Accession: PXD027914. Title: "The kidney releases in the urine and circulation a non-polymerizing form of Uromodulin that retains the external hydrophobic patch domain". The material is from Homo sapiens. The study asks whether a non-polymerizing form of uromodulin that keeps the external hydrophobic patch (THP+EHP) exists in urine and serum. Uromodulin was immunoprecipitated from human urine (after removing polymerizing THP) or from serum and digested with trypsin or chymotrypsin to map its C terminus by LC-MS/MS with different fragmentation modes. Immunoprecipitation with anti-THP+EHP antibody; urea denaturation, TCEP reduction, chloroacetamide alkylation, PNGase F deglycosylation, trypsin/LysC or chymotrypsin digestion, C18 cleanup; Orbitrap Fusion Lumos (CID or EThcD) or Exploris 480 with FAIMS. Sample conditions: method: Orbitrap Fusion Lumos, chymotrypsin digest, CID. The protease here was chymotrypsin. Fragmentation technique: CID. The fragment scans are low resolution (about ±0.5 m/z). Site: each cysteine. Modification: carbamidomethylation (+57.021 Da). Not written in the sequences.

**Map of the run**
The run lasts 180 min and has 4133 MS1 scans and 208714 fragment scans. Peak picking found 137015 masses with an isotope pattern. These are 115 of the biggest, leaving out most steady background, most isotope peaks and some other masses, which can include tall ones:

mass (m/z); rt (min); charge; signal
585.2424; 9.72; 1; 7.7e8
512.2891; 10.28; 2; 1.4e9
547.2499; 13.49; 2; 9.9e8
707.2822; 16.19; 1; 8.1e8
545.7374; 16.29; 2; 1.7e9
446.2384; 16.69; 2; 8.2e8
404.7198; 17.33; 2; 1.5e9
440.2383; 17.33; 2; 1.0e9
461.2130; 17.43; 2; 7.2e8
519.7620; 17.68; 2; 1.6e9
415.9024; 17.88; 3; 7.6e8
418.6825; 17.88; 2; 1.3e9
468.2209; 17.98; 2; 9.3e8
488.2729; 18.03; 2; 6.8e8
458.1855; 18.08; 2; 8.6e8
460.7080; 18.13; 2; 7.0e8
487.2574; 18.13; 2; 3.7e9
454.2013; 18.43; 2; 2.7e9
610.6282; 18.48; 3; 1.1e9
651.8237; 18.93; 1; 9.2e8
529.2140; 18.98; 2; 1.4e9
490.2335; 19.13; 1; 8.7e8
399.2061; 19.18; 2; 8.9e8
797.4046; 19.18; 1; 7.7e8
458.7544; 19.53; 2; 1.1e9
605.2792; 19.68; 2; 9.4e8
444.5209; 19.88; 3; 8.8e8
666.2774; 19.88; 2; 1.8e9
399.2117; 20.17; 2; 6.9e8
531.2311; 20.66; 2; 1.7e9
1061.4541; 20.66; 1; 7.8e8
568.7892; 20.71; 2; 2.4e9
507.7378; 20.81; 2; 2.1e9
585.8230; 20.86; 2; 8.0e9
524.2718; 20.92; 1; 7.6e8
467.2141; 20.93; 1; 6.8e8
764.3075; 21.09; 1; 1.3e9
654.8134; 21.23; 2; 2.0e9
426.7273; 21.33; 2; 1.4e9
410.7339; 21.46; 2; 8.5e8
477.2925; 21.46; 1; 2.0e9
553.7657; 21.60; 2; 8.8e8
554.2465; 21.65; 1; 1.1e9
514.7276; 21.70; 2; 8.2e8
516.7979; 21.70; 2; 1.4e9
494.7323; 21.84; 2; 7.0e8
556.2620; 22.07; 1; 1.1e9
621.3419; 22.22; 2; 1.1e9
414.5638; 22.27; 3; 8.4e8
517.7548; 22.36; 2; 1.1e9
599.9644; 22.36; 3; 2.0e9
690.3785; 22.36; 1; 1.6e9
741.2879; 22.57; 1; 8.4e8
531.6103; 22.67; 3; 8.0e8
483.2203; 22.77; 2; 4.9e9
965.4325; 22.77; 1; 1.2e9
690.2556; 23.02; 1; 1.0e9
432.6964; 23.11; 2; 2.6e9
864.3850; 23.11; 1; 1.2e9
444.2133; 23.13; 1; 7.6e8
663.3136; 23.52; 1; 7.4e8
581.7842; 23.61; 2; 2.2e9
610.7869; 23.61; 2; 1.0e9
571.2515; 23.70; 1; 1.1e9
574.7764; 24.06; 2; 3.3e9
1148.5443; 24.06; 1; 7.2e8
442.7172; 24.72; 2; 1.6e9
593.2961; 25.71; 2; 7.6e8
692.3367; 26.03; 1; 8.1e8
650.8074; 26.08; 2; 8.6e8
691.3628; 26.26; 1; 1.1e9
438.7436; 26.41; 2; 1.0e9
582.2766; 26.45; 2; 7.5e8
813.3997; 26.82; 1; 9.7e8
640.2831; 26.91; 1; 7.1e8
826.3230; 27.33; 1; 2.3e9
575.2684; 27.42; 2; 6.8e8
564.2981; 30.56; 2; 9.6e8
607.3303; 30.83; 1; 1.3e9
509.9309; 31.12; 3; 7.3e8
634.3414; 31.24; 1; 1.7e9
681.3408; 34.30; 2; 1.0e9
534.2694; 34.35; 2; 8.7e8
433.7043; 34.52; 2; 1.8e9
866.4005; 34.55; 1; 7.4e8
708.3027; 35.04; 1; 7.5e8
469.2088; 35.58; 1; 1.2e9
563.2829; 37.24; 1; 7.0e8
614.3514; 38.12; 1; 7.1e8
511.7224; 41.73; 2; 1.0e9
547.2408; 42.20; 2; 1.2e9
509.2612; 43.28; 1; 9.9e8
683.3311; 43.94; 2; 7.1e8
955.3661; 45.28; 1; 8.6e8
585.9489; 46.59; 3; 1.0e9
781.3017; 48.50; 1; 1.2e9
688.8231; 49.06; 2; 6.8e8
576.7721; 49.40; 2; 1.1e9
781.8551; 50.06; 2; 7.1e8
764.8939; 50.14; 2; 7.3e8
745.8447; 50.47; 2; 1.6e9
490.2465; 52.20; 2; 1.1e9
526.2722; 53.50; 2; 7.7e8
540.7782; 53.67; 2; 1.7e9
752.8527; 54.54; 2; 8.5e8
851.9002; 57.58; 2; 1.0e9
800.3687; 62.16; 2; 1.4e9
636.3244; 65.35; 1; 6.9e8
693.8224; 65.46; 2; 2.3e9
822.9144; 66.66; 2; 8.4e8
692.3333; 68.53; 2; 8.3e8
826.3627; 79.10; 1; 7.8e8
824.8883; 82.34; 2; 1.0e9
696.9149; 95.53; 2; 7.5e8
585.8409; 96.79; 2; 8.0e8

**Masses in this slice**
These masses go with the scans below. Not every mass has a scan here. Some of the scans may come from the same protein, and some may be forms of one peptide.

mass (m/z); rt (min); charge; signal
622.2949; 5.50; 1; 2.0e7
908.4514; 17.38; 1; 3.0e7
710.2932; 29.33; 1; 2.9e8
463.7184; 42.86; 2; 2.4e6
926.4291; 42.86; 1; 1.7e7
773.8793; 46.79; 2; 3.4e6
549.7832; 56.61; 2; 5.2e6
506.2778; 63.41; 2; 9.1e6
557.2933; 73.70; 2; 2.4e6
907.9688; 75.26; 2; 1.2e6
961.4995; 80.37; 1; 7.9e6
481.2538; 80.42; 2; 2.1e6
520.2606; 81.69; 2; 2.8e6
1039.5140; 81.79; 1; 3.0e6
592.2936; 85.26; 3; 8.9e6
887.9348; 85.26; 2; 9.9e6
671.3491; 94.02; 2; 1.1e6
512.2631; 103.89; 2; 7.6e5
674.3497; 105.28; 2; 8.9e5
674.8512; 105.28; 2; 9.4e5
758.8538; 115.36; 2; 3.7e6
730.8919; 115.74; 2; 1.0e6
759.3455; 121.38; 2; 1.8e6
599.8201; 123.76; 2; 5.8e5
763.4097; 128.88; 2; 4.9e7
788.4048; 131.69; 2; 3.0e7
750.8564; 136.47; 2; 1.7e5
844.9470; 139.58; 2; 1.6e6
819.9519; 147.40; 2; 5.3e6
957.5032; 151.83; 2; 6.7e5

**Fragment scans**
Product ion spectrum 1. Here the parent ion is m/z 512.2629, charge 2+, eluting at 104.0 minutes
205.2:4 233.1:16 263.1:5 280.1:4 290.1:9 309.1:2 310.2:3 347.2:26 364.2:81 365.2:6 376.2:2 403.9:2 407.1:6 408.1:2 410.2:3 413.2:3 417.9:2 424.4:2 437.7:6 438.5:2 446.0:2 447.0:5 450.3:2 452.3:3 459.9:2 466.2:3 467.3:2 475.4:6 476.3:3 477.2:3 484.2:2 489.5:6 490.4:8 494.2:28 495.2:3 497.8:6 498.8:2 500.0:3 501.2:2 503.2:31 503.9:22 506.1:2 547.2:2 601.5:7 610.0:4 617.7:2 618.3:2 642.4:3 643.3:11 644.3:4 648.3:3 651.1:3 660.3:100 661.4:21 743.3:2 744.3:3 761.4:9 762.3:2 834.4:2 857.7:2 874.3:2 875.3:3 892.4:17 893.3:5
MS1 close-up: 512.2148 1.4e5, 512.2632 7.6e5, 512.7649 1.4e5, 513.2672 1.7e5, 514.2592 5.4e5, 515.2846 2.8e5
Ions assigned: 263.1 y2, 364.2 y3, 365.2 y3 isotope, 503.2 precursor-H2O^2, 547.2 b5, 642.4 b6-H2O, 643.3 b6-NH3, 644.3 b6-NH3 isotope, 648.3 y6, 660.3 b6, 661.4 b6 isotope, 743.3 b7-H2O, 744.3 b7-NH3, 761.4 b7, 762.3 b7 isotope, 875.3 b8-NH3, 892.4 b8, 893.3 b8 isotope
Likeliest peptide: VFENGITML (prob. 99%)
Source protein: Vasorin (VASN, Q6EMK4)

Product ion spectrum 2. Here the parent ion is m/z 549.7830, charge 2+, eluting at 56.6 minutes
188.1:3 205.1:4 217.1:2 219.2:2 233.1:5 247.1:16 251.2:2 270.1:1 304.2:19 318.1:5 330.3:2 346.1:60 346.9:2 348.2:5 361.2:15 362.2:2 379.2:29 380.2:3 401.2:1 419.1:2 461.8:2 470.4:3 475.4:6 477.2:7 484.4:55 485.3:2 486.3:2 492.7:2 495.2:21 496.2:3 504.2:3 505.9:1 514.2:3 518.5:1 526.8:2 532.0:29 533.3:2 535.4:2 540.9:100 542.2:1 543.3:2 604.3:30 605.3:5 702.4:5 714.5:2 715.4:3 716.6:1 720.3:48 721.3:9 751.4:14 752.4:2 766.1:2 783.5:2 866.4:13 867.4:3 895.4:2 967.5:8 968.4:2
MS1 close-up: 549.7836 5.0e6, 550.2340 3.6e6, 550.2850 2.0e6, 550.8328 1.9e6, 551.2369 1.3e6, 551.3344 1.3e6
Ions assigned: 330.3 y3-H2O, 348.2 y3, 361.2 b3-H2O, 379.2 b3, 380.2 b3 isotope, 477.2 y4-H2O, 484.4 b9^2, 495.2 y4, 496.2 y4 isotope, 540.9 precursor-H2O^2, 604.3 b6, 702.4 y7-H2O, 720.3 y7, 721.3 y7 isotope, 751.4 b7, 752.4 b7 isotope, 866.4 b8, 867.4 b8 isotope, 967.5 b9, 968.4 b9 isotope
Likeliest peptide: HIQPGAFDTL (prob. 99%)
Source protein: Vasorin (VASN, Q6EMK4)

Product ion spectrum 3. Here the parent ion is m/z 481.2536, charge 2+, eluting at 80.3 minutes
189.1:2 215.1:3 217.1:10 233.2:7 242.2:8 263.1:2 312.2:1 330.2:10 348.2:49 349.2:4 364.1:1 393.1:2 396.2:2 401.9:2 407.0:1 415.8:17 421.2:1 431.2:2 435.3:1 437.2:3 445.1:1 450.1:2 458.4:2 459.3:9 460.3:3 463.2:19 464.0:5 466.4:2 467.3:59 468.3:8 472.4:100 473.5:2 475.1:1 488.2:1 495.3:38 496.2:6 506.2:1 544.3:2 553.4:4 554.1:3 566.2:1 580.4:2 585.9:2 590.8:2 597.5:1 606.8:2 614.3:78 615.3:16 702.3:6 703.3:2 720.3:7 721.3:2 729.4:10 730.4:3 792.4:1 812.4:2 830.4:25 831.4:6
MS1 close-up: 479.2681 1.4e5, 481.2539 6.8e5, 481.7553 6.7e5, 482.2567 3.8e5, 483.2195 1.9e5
Compared with scan 2, the neutral mass is about 137.06 Da lighter. Recurring here: scan 2's y3, y4 and y7. Shifted by that mass: scan 2's b3 to 242.2 (b2 here), b6 to 467.3 (b5 here), b7 to 614.3 (b6 here), b8 to 729.4 (b7 here), b9 to 830.4 (b8 here).
Ions assigned: 215.1 y2-H2O, 233.2 y2, 242.2 b2, 330.2 y3-H2O, 348.2 y3, 467.3 b5, 468.3 b5 isotope, 472.4 precursor-H2O^2, 495.3 y4, 496.2 y4 isotope, 614.3 b6, 615.3 b6 isotope, 702.3 y7-H2O, 703.3 y7-H2O isotope, 720.3 y7, 721.3 y7 isotope, 729.4 b7, 730.4 b7 isotope, 830.4 b8
Likeliest peptide: IQPGAFDTL (prob. 99%)
Source protein: Vasorin (VASN, Q6EMK4)

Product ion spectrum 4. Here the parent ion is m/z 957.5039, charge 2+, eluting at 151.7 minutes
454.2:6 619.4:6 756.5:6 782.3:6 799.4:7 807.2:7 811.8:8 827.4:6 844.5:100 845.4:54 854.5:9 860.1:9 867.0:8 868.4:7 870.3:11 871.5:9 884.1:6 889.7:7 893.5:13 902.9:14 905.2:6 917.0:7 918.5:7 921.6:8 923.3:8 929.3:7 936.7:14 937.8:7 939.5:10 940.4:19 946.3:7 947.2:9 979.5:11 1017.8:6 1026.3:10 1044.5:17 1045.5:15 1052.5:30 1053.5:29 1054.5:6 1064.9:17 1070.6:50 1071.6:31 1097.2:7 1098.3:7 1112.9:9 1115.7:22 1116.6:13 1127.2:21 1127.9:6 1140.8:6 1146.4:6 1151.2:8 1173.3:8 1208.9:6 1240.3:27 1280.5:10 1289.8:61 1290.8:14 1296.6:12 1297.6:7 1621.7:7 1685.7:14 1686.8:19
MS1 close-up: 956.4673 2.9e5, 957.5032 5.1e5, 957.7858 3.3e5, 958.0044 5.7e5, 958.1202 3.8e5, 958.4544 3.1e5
Ions assigned: 782.3 b7-NH3, 799.4 b7, 827.4 y8-NH3, 844.5 y8, 845.4 y8 isotope, 870.3 b8, 939.5 y9-H2O or b9-H2O, 940.4 b9-NH3 or y9-NH3, 1044.5 y10, 1052.5 b10-H2O, 1070.6 b10, 1071.6 b10 isotope, 1115.7 y11, 1116.6 y11 isotope, 1685.7 b16 or y16
Likeliest peptide: DLSQNQIASLPSGVFQPL (prob. 60%)
Source protein: Vasorin (VASN, Q6EMK4), if the peptide is right

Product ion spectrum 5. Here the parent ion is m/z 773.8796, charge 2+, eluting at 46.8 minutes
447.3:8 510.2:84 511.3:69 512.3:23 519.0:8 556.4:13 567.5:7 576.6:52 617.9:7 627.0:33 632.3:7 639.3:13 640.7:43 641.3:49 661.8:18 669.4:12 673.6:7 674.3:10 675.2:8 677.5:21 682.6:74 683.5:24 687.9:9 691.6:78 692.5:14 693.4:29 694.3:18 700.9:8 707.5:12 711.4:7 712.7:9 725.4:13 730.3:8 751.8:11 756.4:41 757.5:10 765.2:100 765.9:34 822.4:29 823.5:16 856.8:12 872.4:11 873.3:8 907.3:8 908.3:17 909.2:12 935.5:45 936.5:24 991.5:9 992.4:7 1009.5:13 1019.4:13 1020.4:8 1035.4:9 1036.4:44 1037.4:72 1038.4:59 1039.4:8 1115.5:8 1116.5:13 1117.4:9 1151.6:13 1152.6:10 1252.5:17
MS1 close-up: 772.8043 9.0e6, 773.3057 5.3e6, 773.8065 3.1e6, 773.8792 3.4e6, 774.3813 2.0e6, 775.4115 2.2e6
Ions assigned: 556.4 b5, 567.5 b10-H2O^2, 576.6 b10^2, 687.9 y11^2, 691.6 b12^2, 693.4 b6, 725.4 y6, 765.2 precursor-H2O^2, 822.4 b7, 823.5 b7 isotope, 935.5 b8, 936.5 b8 isotope, 991.5 y8, 1151.6 b10, 1152.6 b10 isotope
Likeliest peptide: TANRLHEITN[Deamidated]ETF (prob. 80%)
Source protein: Vasorin (VASN, Q6EMK4), if the peptide is right

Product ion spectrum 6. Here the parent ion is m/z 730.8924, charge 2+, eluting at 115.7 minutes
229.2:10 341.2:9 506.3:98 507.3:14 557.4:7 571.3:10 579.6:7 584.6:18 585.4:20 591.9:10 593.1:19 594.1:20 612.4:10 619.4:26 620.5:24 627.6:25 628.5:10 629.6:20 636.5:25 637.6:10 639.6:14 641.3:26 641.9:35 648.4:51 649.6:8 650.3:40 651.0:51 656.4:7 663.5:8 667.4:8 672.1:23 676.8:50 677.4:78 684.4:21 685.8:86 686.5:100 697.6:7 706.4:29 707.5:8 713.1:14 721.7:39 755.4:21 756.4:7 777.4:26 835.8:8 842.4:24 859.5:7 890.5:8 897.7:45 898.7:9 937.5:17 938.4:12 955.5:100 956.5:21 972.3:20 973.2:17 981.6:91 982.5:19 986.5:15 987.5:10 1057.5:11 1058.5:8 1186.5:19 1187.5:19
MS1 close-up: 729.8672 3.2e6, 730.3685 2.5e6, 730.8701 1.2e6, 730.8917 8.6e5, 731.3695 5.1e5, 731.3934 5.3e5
Ions assigned: 506.3 y5, 507.3 y5 isotope, 571.3 b5, 619.4 y6, 656.4 a6, 667.4 b6-NH3, 684.4 b6, 706.4 y7, 707.5 y7 isotope, 721.7 precursor-H2O^2, 755.4 b7, 756.4 b7 isotope, 777.4 y8, 842.4 b8, 890.5 y9, 937.5 b9-H2O, 938.4 b9-H2O isotope, 955.5 b9, 956.5 b9 isotope
Likeliest peptide: LSQNQIASLPSGVF (prob. 90%)
Source protein: Vasorin (VASN, Q6EMK4)

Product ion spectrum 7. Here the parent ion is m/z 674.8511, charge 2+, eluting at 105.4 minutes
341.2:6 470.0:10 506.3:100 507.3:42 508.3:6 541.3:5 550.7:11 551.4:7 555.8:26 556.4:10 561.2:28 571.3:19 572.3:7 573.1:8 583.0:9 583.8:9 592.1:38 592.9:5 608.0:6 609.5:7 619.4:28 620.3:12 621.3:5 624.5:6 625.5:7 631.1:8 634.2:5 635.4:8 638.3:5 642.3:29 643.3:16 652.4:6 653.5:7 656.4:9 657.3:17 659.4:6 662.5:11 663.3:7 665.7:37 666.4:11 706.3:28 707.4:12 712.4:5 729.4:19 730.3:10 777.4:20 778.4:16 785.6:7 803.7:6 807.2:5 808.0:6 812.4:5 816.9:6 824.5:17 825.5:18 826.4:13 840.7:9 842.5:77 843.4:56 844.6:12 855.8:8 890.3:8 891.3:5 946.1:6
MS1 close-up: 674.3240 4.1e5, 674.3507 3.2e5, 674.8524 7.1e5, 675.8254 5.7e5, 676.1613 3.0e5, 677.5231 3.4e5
Ions assigned: 506.3 y5, 507.3 y5 isotope, 571.3 b5, 572.3 b5 isotope, 619.4 y6, 620.3 y6 isotope, 642.3 b6, 643.3 b6 isotope, 665.7 precursor-H2O^2, 706.3 y7, 707.4 y7 isotope, 712.4 b7-NH3, 729.4 b7, 730.3 b7 isotope, 777.4 y8, 824.5 b8-H2O, 825.5 b8-NH3, 842.5 b8
Likeliest peptide: SQNQIASLPSGVF as its M+1 isotope (prob. 90%)
Source protein: Vasorin (VASN, Q6EMK4)

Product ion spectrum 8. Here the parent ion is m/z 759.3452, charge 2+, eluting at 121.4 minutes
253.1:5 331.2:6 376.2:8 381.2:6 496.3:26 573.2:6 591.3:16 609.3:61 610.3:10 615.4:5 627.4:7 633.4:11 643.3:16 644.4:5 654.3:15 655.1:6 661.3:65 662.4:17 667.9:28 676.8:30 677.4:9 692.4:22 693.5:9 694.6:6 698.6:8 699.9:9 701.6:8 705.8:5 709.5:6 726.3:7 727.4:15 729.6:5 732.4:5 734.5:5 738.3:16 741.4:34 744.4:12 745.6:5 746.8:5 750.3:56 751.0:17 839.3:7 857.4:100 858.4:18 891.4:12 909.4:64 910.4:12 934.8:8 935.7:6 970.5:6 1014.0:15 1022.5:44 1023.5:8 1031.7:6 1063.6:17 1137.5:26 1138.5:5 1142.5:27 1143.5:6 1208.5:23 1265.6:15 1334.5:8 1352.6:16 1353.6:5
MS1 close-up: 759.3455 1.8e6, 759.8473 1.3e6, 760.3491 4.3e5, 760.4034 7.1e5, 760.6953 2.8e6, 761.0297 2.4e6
Ions assigned: 253.1 y2, 376.2 b3, 381.2 y4, 496.3 y5, 591.3 y6-H2O, 609.3 y6, 610.3 y6 isotope, 633.4 a6, 643.3 b6-H2O, 661.3 b6, 662.4 b6 isotope, 738.3 y7-H2O, 744.4 b7-H2O, 750.3 precursor-H2O^2, 839.3 y8-H2O, 857.4 y8, 858.4 y8 isotope, 891.4 b8-H2O, 909.4 b8, 910.4 b8 isotope, 970.5 y9, 1022.5 b9, 1023.5 b9 isotope, 1137.5 b10, 1138.5 b10 isotope, 1142.5 y11, 1143.5 y11 isotope, 1208.5 b11, 1265.6 b12, 1334.5 b13-H2O, 1352.6 b13, 1353.6 b13 isotope
Likeliest peptide: VFEN[Deamidated]GITM[Oxidation]LDAGSF (prob. 95%)
Source protein: Vasorin (VASN, Q6EMK4)

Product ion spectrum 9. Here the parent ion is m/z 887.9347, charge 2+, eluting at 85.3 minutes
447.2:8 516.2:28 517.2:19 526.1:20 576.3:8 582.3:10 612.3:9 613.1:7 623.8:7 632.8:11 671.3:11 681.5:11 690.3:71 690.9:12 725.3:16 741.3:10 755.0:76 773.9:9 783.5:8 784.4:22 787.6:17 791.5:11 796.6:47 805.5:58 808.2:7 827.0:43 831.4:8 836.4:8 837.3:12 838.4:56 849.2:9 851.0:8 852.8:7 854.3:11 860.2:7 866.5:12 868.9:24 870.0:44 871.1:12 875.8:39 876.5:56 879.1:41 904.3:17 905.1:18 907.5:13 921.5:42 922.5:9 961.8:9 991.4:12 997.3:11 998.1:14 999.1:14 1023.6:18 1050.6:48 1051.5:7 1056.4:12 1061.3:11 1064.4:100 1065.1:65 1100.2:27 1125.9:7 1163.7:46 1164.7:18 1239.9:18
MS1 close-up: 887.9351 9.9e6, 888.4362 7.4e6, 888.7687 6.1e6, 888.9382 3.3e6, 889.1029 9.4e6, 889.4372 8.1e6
Ions assigned: 612.3 y5, 671.3 b6, 725.3 y6, 755.0 b13^2, 773.9 y13^2, 784.4 b7, 805.5 b14^2, 854.3 y7, 879.1 precursor-H2O^2, 921.5 b8, 922.5 b8 isotope, 991.4 y8, 1050.6 b9, 1051.5 b9 isotope, 1163.7 b10, 1164.7 b10 isotope
Likeliest peptide: DLTANRLHEITN[Deamidated]ETF (prob. 95%)
Source protein: Vasorin (VASN, Q6EMK4)

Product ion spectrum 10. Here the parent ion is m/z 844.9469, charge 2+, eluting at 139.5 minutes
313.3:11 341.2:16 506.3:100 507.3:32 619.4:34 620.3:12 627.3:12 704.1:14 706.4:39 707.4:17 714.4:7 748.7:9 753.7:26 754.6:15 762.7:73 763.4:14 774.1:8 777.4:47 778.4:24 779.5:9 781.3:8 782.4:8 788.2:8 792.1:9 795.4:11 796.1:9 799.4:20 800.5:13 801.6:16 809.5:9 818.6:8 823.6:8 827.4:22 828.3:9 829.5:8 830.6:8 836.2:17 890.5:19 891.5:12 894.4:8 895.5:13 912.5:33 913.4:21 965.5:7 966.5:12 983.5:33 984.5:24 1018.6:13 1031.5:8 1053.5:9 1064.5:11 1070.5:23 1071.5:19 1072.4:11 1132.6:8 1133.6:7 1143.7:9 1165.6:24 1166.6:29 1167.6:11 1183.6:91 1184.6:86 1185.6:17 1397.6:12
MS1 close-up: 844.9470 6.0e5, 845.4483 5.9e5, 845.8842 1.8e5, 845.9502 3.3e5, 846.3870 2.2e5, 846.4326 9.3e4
Relative to scan 6, the neutral mass is about 228.11 Da heavier. The peaks in common include scan 6's y5, y6, y7, y8 and y9. Shifted by that mass: scan 6's b5 to 799.4 (b7 here), b6 to 912.5 (b8 here), b7 to 983.5 (b9 here), b8 to 1070.5 (b10 here), b9 to 1183.6 (b11 here).
Ions assigned: 506.3 y5, 507.3 y5 isotope, 619.4 y6, 620.3 y6 isotope, 706.4 y7, 707.4 y7 isotope, 777.4 y8, 778.4 y8 isotope, 781.3 b7-H2O, 782.4 b7-NH3, 799.4 b7, 836.2 precursor-H2O^2, 890.5 y9, 891.5 y9 isotope, 894.4 b8-H2O, 895.5 b8-NH3, 912.5 b8, 913.4 b8 isotope, 965.5 b9-H2O, 966.5 b9-NH3, 983.5 b9, 984.5 b9 isotope, 1018.6 y10, 1053.5 b10-NH3, 1070.5 b10, 1071.5 b10 isotope, 1132.6 y11, 1133.6 y11 isotope, 1165.6 b11-H2O, 1166.6 b11-NH3, 1167.6 b11-NH3 isotope, 1183.6 b11
Likeliest peptide: LDLSQNQIASLPSGVF (prob. 90%)
Source protein: Vasorin (VASN, Q6EMK4)

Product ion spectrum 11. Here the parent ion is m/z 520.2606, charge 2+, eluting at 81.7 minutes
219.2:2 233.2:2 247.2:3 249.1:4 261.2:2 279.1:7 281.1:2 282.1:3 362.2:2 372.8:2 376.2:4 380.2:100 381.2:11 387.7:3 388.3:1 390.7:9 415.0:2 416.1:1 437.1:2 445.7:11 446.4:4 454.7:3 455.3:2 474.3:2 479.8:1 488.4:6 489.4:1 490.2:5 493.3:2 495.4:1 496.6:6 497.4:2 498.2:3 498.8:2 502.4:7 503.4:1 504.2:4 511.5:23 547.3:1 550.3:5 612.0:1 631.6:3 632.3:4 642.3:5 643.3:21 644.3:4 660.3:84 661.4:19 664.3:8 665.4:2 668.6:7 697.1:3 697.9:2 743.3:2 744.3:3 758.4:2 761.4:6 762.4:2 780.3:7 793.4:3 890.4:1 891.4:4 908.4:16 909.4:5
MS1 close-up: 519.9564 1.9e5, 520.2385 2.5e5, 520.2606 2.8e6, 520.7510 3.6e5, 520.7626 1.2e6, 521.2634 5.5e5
Against scan 1, this peptide measures about 16.00 Da heavier. The peaks in common include scan 1's b5, b6 and b7. Shifted by that mass: that scan's b8 to 908.4, y2 to 279.1, y3 to 380.2, y6 to 664.3.
Ions assigned: 247.2 b2, 279.1 y2, 376.2 b3, 380.2 y3, 381.2 y3 isotope, 490.2 b4, 493.3 y4, 511.5 precursor-H2O^2, 547.3 b5, 550.3 y5, 632.3 a6, 642.3 b6-H2O, 643.3 b6-NH3, 644.3 b6-NH3 isotope, 660.3 b6, 661.4 b6 isotope, 664.3 y6, 665.4 y6 isotope, 743.3 b7-H2O, 744.3 b7-NH3, 761.4 b7, 762.4 b7 isotope, 793.4 y7, 891.4 b8-NH3, 908.4 b8, 909.4 b8 isotope
Likeliest peptide: VFENGITM[Oxidation]L (prob. 99%)
Source protein: Vasorin (VASN, Q6EMK4)

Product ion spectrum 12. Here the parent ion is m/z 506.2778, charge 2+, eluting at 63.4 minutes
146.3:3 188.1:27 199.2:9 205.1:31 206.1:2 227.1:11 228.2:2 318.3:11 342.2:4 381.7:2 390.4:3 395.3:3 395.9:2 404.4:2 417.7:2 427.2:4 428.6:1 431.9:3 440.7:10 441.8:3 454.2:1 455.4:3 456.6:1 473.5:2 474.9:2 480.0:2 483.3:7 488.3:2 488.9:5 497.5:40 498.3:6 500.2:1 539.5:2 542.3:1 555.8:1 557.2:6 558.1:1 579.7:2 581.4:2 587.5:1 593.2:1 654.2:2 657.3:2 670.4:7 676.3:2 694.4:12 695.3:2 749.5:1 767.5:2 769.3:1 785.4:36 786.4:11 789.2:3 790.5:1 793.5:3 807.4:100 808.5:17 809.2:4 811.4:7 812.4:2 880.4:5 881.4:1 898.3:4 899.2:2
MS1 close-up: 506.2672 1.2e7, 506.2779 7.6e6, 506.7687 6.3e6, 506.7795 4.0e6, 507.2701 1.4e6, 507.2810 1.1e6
Ions assigned: 199.2 a2, 227.1 b2, 342.2 b3, 427.2 a4, 440.7 b8^2 or y8-H2O^2, 455.4 b4, 497.5 precursor-H2O^2, 557.2 y5, 558.1 y5 isotope, 670.4 y6, 785.4 y7, 786.4 y7 isotope, 793.5 b7
Likeliest peptide: LLDLSHNSL (prob. 95%) / LLDLSHNSI (prob. 5%)
The I/L forms fit the peaks equally well.
Source protein: Vasorin (VASN, Q6EMK4) (or a close relative)

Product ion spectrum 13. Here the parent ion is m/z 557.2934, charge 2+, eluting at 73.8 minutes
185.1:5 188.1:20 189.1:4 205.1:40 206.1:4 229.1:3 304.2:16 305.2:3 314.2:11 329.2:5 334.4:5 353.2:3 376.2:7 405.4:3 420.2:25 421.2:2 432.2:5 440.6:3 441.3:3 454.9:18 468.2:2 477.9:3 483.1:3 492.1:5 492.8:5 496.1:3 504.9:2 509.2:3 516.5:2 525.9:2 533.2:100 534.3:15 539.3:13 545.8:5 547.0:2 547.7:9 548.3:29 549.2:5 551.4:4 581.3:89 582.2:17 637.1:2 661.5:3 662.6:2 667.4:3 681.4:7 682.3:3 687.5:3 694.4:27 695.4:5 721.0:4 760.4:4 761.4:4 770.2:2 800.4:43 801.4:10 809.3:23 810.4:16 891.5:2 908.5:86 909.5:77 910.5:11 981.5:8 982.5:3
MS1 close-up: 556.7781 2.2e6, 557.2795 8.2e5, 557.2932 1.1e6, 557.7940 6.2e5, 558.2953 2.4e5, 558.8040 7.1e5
Ions assigned: 185.1 b2, 314.2 b3, 420.2 y4, 421.2 y4 isotope, 468.2 b5, 533.2 y5, 534.3 y5 isotope, 548.3 precursor-H2O^2, 581.3 b6, 582.2 b6 isotope, 694.4 b7, 695.4 b7 isotope, 800.4 y8, 801.4 y8 isotope, 809.3 b8, 810.4 b8 isotope, 981.5 b10, 982.5 b10 isotope
Likeliest peptide: ALEPGILDTAN (prob. 99%)
Source protein: Vasorin (VASN, Q6EMK4)

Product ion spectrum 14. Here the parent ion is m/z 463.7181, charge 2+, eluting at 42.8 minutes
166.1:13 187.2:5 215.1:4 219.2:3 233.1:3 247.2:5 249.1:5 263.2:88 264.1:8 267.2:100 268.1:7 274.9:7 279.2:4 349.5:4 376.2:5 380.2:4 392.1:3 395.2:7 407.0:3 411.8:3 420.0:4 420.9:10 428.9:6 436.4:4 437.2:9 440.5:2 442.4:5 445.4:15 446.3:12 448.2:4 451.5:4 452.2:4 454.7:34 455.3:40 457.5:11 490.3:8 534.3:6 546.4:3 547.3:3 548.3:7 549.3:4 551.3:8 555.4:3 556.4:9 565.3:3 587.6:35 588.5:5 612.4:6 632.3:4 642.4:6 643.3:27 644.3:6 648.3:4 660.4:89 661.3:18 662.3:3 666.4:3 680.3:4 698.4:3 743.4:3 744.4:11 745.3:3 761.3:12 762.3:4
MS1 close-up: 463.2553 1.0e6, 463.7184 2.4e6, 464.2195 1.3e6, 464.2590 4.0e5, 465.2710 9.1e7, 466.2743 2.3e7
Relative to scan 11, the neutral mass is about 113.08 Da lighter. Recurring here: scan 11's b2, b3, b4, b5, b6 and b7. Moved by the same mass: scan 11's y2 to 166.1 (y1 here), y3 to 267.2 (y2 here), y4 to 380.2 (y3 here), y5 to 437.2 (y4 here), y6 to 551.3 (y5 here).
Ions assigned: 166.1 y1, 219.2 a2, 247.2 b2, 249.1 y2-H2O, 267.2 y2, 376.2 b3, 380.2 y3, 437.2 y4, 454.7 precursor-H2O^2, 490.3 b4, 547.3 b5, 551.3 y5, 642.4 b6-H2O, 643.3 b6-NH3, 644.3 b6-NH3 isotope, 660.4 b6, 661.3 b6 isotope, 680.3 y6, 743.4 b7-H2O, 744.4 b7-NH3, 745.3 b7-NH3 isotope, 761.3 b7, 762.3 b7 isotope
Likeliest peptide: VFENGITM[Oxidation] (prob. 99%)
Source protein: Vasorin (VASN, Q6EMK4)

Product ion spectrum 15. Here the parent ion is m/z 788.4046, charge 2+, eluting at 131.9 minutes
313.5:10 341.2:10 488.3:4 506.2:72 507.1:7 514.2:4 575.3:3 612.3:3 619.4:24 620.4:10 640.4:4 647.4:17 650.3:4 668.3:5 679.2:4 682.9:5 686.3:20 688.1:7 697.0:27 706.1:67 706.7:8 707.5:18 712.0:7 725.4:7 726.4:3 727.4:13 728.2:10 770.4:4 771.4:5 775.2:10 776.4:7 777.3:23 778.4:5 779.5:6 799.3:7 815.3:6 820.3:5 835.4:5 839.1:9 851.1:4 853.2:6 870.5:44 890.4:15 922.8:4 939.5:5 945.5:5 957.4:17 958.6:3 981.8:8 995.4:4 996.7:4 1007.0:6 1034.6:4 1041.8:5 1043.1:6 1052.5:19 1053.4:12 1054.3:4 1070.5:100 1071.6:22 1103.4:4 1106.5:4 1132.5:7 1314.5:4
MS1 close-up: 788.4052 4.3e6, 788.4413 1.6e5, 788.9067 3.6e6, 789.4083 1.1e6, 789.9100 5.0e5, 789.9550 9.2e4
Relative to scan 10, this peptide measures about 113.08 Da lighter. Shared peaks include that scan's y5, y6, y7, y8, y9 and y11. Moved by the same mass: scan 10's b7 to 686.3 (b6 here), b8 to 799.3 (b7 here), b9 to 870.5 (b8 here), b10 to 957.4 (b9 here), b11 to 1070.5 (b10 here).
Ions assigned: 488.3 y5-H2O, 506.2 y5, 507.1 y5 isotope, 619.4 y6, 620.4 y6 isotope, 668.3 b6-H2O, 686.3 b6, 706.1 y7, 771.4 a7, 777.3 y8, 778.4 y8 isotope, 779.5 precursor-H2O^2, 799.3 b7, 870.5 b8, 890.4 y9, 939.5 b9-H2O, 957.4 b9, 958.6 b9 isotope, 1052.5 b10-H2O, 1053.4 b10-H2O isotope, 1070.5 b10, 1071.6 b10 isotope, 1132.5 y11
Likeliest peptide: DLSQNQIASLPSGVF (prob. 90%)
Source protein: Vasorin (VASN, Q6EMK4)

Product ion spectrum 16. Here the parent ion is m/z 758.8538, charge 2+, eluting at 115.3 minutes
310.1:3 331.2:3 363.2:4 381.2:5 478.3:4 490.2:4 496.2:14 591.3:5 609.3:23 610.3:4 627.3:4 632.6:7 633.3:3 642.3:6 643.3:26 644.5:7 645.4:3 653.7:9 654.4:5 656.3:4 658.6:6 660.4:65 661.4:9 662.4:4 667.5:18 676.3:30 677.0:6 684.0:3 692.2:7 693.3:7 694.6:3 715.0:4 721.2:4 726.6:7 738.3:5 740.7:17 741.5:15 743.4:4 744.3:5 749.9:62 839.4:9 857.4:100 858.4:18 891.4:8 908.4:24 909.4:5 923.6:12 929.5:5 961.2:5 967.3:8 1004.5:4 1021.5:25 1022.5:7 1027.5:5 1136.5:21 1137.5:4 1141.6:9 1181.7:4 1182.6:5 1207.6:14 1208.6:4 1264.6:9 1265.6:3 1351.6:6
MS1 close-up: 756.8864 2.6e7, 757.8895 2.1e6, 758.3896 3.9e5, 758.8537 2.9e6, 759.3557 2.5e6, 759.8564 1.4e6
Against scan 8, this peptide measures about 0.98 Da lighter. Shared peaks include scan 8's y4, y5, y6 and y8.
Ions assigned: 310.1 y3, 363.2 y4-H2O, 381.2 y4, 478.3 y5-H2O, 490.2 b4, 496.2 y5, 591.3 y6-H2O, 609.3 y6, 610.3 y6 isotope, 642.3 b6-H2O, 643.3 b6-NH3, 644.5 b6-NH3 isotope, 660.4 b6, 661.4 b6 isotope, 738.3 y7-H2O, 743.4 b7-H2O, 744.3 b7-NH3, 749.9 precursor-H2O^2, 839.4 y8-H2O, 857.4 y8, 858.4 y8 isotope, 891.4 b8-NH3, 908.4 b8, 909.4 b8 isotope, 1004.5 b9-NH3, 1021.5 b9, 1022.5 b9 isotope, 1027.5 y10, 1136.5 b10, 1137.5 b10 isotope, 1141.6 y11, 1207.6 b11, 1208.6 b11 isotope, 1264.6 b12, 1265.6 b12 isotope, 1351.6 b13
Likeliest peptide: VFENGITM[Oxidation]LDAGSF (prob. 99%)
Source protein: Vasorin (VASN, Q6EMK4)

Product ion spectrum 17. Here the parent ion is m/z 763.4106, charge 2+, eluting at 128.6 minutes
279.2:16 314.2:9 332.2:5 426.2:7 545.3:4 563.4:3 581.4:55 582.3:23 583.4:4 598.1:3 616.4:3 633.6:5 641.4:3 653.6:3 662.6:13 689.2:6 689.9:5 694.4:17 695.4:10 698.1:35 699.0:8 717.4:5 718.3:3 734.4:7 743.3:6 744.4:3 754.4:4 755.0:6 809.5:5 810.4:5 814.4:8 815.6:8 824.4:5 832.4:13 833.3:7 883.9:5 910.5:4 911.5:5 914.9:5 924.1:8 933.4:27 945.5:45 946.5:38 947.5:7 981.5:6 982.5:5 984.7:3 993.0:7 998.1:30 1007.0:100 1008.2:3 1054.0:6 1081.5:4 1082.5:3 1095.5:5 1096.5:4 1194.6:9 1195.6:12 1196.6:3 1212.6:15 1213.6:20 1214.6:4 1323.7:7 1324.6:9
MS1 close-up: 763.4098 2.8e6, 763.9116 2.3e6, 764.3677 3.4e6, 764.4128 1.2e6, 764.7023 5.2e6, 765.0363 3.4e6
Against scan 13, the neutral mass is about 412.23 Da heavier. The peaks in common include that scan's b3, b6, b7, b8 and b10. Shifted by that mass: that scan's y4 to 832.4 (y8 here), y5 to 945.5 (y9 here), y8 to 1212.6 (y12 here).
Ions assigned: 314.2 b3, 332.2 y3, 545.3 y5, 563.4 b6-H2O, 581.4 b6, 582.3 b6 isotope, 616.4 y6, 694.4 b7, 695.4 b7 isotope, 717.4 y7, 718.3 y7 isotope, 754.4 precursor-H2O^2, 809.5 b8, 814.4 y8-H2O, 832.4 y8, 833.3 y8 isotope, 910.5 b9, 945.5 y9, 981.5 b10, 1095.5 b11, 1096.5 b11 isotope, 1194.6 b12, 1195.6 y12-NH3, 1196.6 y12-NH3 isotope, 1212.6 y12, 1324.6 y13-NH3
Likeliest peptide: ALEPGILDTANVEAL (prob. 99%)
Source protein: Vasorin (VASN, Q6EMK4)

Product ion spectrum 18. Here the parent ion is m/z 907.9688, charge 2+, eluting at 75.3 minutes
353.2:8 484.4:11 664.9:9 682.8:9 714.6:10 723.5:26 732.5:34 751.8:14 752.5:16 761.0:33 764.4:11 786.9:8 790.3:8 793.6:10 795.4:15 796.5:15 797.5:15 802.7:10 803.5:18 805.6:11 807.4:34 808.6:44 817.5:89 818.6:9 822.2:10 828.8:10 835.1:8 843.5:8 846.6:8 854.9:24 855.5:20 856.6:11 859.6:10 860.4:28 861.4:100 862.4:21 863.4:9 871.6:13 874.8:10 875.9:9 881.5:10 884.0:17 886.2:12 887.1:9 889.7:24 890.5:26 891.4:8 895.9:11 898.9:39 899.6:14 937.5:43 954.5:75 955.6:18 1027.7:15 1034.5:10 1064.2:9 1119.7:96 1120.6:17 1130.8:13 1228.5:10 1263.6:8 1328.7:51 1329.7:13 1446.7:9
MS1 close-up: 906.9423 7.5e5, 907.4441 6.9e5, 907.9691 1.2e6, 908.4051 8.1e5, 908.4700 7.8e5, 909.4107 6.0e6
Ions assigned: 664.9 y12^2, 714.6 y13^2, 723.5 b7-NH3, 732.5 b14^2, 761.0 b15^2, 764.4 y7, 817.5 b16^2, 843.5 y8-H2O, 855.5 b8, 856.6 b8 isotope, 861.4 y8, 862.4 y8 isotope, 898.9 precursor-H2O^2, 937.5 b9-NH3, 954.5 b9, 955.6 b9 isotope, 1034.5 b10-NH3, 1263.6 b12, 1328.7 y12, 1329.7 y12 isotope, 1446.7 b14-NH3
Likeliest peptide: QGTTVPRDVPPDTVGLY (prob. 99%)
Source protein: Vasorin (VASN, Q6EMK4)

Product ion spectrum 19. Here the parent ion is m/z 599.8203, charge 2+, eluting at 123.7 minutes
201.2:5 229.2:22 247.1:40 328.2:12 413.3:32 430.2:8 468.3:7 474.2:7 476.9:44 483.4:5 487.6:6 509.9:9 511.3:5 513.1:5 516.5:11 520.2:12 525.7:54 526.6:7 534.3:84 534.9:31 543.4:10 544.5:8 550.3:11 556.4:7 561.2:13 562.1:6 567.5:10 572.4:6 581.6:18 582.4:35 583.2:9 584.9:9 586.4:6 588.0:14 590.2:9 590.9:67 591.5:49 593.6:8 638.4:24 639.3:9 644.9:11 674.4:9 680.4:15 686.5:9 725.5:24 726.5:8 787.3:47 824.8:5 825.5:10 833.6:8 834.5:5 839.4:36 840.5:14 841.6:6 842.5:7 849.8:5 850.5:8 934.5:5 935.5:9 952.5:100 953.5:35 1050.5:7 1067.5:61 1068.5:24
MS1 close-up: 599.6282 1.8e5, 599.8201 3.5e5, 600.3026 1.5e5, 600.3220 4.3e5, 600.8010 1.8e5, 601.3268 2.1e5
Ions assigned: 229.2 y2-H2O, 247.1 y2, 474.2 y4, 561.2 y5, 562.1 y5 isotope, 590.9 precursor-H2O^2, 638.4 b6, 639.3 b6 isotope, 674.4 y6, 839.4 b8, 840.5 b8 isotope, 842.5 y8-NH3, 934.5 b9-H2O, 935.5 b9-NH3, 952.5 b9, 953.5 b9 isotope, 1050.5 b10-NH3, 1067.5 b10, 1068.5 b10 isotope
Likeliest peptide: Q[Deamidated]PLANLSNLDL (prob. 55%) / QPLAN[Deamidated]LSNLDL (prob. 40%)
Same sequence; the site is what is uncertain.
Source protein: Vasorin (VASN, Q6EMK4)

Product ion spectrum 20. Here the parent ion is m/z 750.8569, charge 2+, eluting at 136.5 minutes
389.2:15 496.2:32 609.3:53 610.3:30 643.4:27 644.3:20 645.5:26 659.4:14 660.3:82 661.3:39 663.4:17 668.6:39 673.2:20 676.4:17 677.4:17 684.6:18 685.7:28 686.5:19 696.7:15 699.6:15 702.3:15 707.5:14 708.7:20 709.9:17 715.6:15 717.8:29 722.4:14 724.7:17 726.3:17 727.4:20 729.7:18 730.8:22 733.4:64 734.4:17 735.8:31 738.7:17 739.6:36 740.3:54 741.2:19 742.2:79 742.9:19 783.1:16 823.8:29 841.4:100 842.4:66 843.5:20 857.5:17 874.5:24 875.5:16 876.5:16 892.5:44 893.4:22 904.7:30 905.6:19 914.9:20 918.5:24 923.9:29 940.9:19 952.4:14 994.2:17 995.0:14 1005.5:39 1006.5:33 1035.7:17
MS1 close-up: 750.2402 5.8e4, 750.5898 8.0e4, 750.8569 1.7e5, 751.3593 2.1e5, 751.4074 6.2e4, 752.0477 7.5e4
Relative to scan 16, the neutral mass is about 15.99 Da lighter. Shared peaks include that scan's b6, y5 and y6. Moved by the same mass: scan 16's b8 to 892.5, b9 to 1005.5, y8 to 841.4.
Ions assigned: 496.2 y5, 609.3 y6, 643.4 b6-NH3, 660.3 b6, 661.3 b6 isotope, 740.3 y7, 741.2 y7 isotope, 742.2 precursor-H2O^2, 841.4 y8, 842.4 y8 isotope, 874.5 b8-H2O, 875.5 b8-H2O isotope, 892.5 b8, 893.4 b8 isotope, 1005.5 b9
Likeliest peptide: VFENGITMLDAGSF (prob. 90%)
Source protein: Vasorin (VASN, Q6EMK4)

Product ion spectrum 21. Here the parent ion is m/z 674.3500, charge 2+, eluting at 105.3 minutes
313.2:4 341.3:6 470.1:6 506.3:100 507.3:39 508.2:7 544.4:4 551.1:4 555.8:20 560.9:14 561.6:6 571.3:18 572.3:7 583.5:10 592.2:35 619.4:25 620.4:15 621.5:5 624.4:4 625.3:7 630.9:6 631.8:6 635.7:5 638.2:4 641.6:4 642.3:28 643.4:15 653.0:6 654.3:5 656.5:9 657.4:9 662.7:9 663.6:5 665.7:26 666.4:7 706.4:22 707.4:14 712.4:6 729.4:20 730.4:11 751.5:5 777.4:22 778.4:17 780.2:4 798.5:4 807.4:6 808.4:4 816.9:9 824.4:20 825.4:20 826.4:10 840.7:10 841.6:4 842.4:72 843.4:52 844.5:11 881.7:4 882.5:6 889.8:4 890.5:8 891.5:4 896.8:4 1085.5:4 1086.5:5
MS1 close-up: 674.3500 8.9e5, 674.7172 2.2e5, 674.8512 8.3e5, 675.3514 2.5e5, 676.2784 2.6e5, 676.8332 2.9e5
Relative to scan 6, the neutral mass is about 113.08 Da lighter. The peaks in common include scan 6's y5, y6, y7, y8 and y9. Shifted by that mass: that scan's b6 to 571.3 (b5 here), b7 to 642.3 (b6 here), b8 to 729.4 (b7 here), b9 to 842.4 (b8 here).
Ions assigned: 313.2 b3-NH3, 506.3 y5, 507.3 y5 isotope, 571.3 b5, 572.3 b5 isotope, 619.4 y6, 624.4 b6-H2O, 625.3 b6-NH3, 642.3 b6, 643.4 b6 isotope, 665.7 precursor-H2O^2, 706.4 y7, 712.4 b7-NH3, 729.4 b7, 730.4 b7 isotope, 777.4 y8, 824.4 b8-H2O, 842.4 b8, 890.5 y9, 891.5 y9 isotope
Likeliest peptide: SQNQIASLPSGVF (prob. 90%)
Source protein: Vasorin (VASN, Q6EMK4)

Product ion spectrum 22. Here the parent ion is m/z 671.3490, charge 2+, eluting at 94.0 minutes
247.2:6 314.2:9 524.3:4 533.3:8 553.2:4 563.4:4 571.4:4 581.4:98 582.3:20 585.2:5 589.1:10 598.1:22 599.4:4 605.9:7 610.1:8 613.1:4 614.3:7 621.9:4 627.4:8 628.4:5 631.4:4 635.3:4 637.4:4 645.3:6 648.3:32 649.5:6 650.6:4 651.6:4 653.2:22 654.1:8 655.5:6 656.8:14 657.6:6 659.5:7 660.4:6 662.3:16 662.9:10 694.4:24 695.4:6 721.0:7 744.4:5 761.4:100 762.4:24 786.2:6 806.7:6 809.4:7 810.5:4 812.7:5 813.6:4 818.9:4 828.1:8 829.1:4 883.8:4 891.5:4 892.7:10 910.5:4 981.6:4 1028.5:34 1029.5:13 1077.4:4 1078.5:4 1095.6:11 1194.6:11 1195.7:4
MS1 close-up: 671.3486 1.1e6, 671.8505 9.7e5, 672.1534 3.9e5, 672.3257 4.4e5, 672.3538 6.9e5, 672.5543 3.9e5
Compared with scan 17, this peptide measures about 184.12 Da lighter. Recurring here: that scan's b3, b6, b7, b8, b9, b10, b11 and b12. Moved by the same mass: that scan's y7 to 533.3 (y5 here), y8 to 648.3 (y6 here), y9 to 761.4 (y7 here), y12 to 1028.5 (y10 here).
Ions assigned: 247.2 y2, 314.2 b3, 533.3 y5, 581.4 b6, 582.3 b6 isotope, 648.3 y6, 649.5 y6 isotope, 662.3 precursor-H2O^2, 694.4 b7, 695.4 b7 isotope, 744.4 y7-NH3, 761.4 y7, 762.4 y7 isotope, 809.4 b8, 810.5 b8 isotope, 910.5 b9, 981.6 b10, 1028.5 y10, 1029.5 y10 isotope, 1078.5 b11-NH3, 1095.6 b11, 1194.6 b12, 1195.7 b12 isotope
Likeliest peptide: ALEPGILDTANVE (prob. 99%)
Source protein: Vasorin (VASN, Q6EMK4)

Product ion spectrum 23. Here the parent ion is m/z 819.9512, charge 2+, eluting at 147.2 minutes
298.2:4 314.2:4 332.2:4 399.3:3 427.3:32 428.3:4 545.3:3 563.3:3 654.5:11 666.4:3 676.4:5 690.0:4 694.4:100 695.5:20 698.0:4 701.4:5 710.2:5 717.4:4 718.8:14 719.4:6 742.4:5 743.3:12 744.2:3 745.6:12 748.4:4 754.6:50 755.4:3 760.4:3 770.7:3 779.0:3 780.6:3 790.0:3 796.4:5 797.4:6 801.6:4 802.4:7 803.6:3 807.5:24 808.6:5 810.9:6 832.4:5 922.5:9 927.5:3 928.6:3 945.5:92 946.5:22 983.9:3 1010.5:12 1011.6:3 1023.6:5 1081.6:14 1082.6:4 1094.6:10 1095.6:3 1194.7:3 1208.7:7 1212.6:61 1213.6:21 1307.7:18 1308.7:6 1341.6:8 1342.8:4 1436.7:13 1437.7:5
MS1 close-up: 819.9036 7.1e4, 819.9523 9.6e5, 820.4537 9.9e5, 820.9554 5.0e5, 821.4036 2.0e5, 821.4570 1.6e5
Against scan 17, this peptide measures about 113.08 Da heavier. Recurring here: scan 17's y3, y5, y7, y8, y9 and y12. Shifted by that mass: that scan's b3 to 427.3 (b4 here), b6 to 694.4 (b7 here), b7 to 807.5 (b8 here), b8 to 922.5 (b9 here), b9 to 1023.6 (b10 here).
Ions assigned: 298.2 b3, 314.2 y3-H2O, 332.2 y3, 399.3 a4, 427.3 b4, 428.3 b4 isotope, 545.3 y5, 563.3 b6-H2O, 666.4 a7, 676.4 b7-H2O, 694.4 b7, 695.5 b7 isotope, 717.4 y7, 807.5 b8, 808.6 b8 isotope, 832.4 y8, 922.5 b9, 927.5 y9-H2O, 945.5 y9, 946.5 y9 isotope, 1023.6 b10, 1094.6 b11, 1095.6 b11 isotope, 1194.7 y12-H2O, 1208.7 b12, 1212.6 y12, 1213.6 y12 isotope, 1307.7 b13, 1308.7 b13 isotope, 1341.6 y13, 1342.8 y13 isotope, 1436.7 b14
Likeliest peptide: LALEPGILDTANVEAL (prob. 99%)
Source protein: Vasorin (VASN, Q6EMK4)

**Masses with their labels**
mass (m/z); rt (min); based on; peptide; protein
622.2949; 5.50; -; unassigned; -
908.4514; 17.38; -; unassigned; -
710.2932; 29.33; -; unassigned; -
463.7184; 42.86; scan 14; VFENGITM[Oxidation]; VASN
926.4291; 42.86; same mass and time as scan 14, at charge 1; VFENGITM[Oxidation]; VASN
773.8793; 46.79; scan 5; TANRLHEITN[Deamidated]ETF (uncertain); VASN, if the peptide is right
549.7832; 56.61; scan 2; HIQPGAFDTL; VASN
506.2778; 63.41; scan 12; LLDLSHNSL; VASN (or a close relative)
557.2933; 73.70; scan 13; ALEPGILDTAN; VASN
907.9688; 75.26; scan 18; QGTTVPRDVPPDTVGLY; VASN
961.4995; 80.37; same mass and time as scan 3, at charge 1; IQPGAFDTL; VASN
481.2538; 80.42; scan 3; IQPGAFDTL; VASN
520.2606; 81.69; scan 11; VFENGITM[Oxidation]L; VASN
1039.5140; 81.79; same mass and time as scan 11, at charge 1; VFENGITM[Oxidation]L; VASN
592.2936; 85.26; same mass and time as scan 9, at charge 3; DLTANRLHEITN[Deamidated]ETF; VASN
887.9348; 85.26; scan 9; DLTANRLHEITN[Deamidated]ETF; VASN
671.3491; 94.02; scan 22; ALEPGILDTANVE; VASN
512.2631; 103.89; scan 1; VFENGITML; VASN
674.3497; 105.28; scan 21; SQNQIASLPSGVF; VASN
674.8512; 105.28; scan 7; SQNQIASLPSGVF as its M+1 isotope; VASN
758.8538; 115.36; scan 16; VFENGITM[Oxidation]LDAGSF; VASN
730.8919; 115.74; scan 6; LSQNQIASLPSGVF; VASN
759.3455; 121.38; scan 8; VFEN[Deamidated]GITM[Oxidation]LDAGSF; VASN
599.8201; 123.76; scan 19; Q[Deamidated]PLANLSNLDL (site uncertain); VASN
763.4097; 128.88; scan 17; ALEPGILDTANVEAL; VASN
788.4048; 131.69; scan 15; DLSQNQIASLPSGVF; VASN
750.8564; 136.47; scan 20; VFENGITMLDAGSF; VASN
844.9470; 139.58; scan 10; LDLSQNQIASLPSGVF; VASN
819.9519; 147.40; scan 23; LALEPGILDTANVEAL; VASN
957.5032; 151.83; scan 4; DLSQNQIASLPSGVFQPL (uncertain); VASN, if the peptide is right

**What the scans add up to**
- Scans 1, 2, 3, 6, 7, 8, 9, 10, 11, 12, 13, 14, 15, 16, 17, 18, 19, 20, 21, 22 and 23: 17 peptides of Vasorin (VASN, Q6EMK4). These scans cover residues 42-72, 81-120, 138-147 and 173-197 of its 673 residues. 1 of the peptides could also come from a close relative. Scans 4 and 5 may belong here too.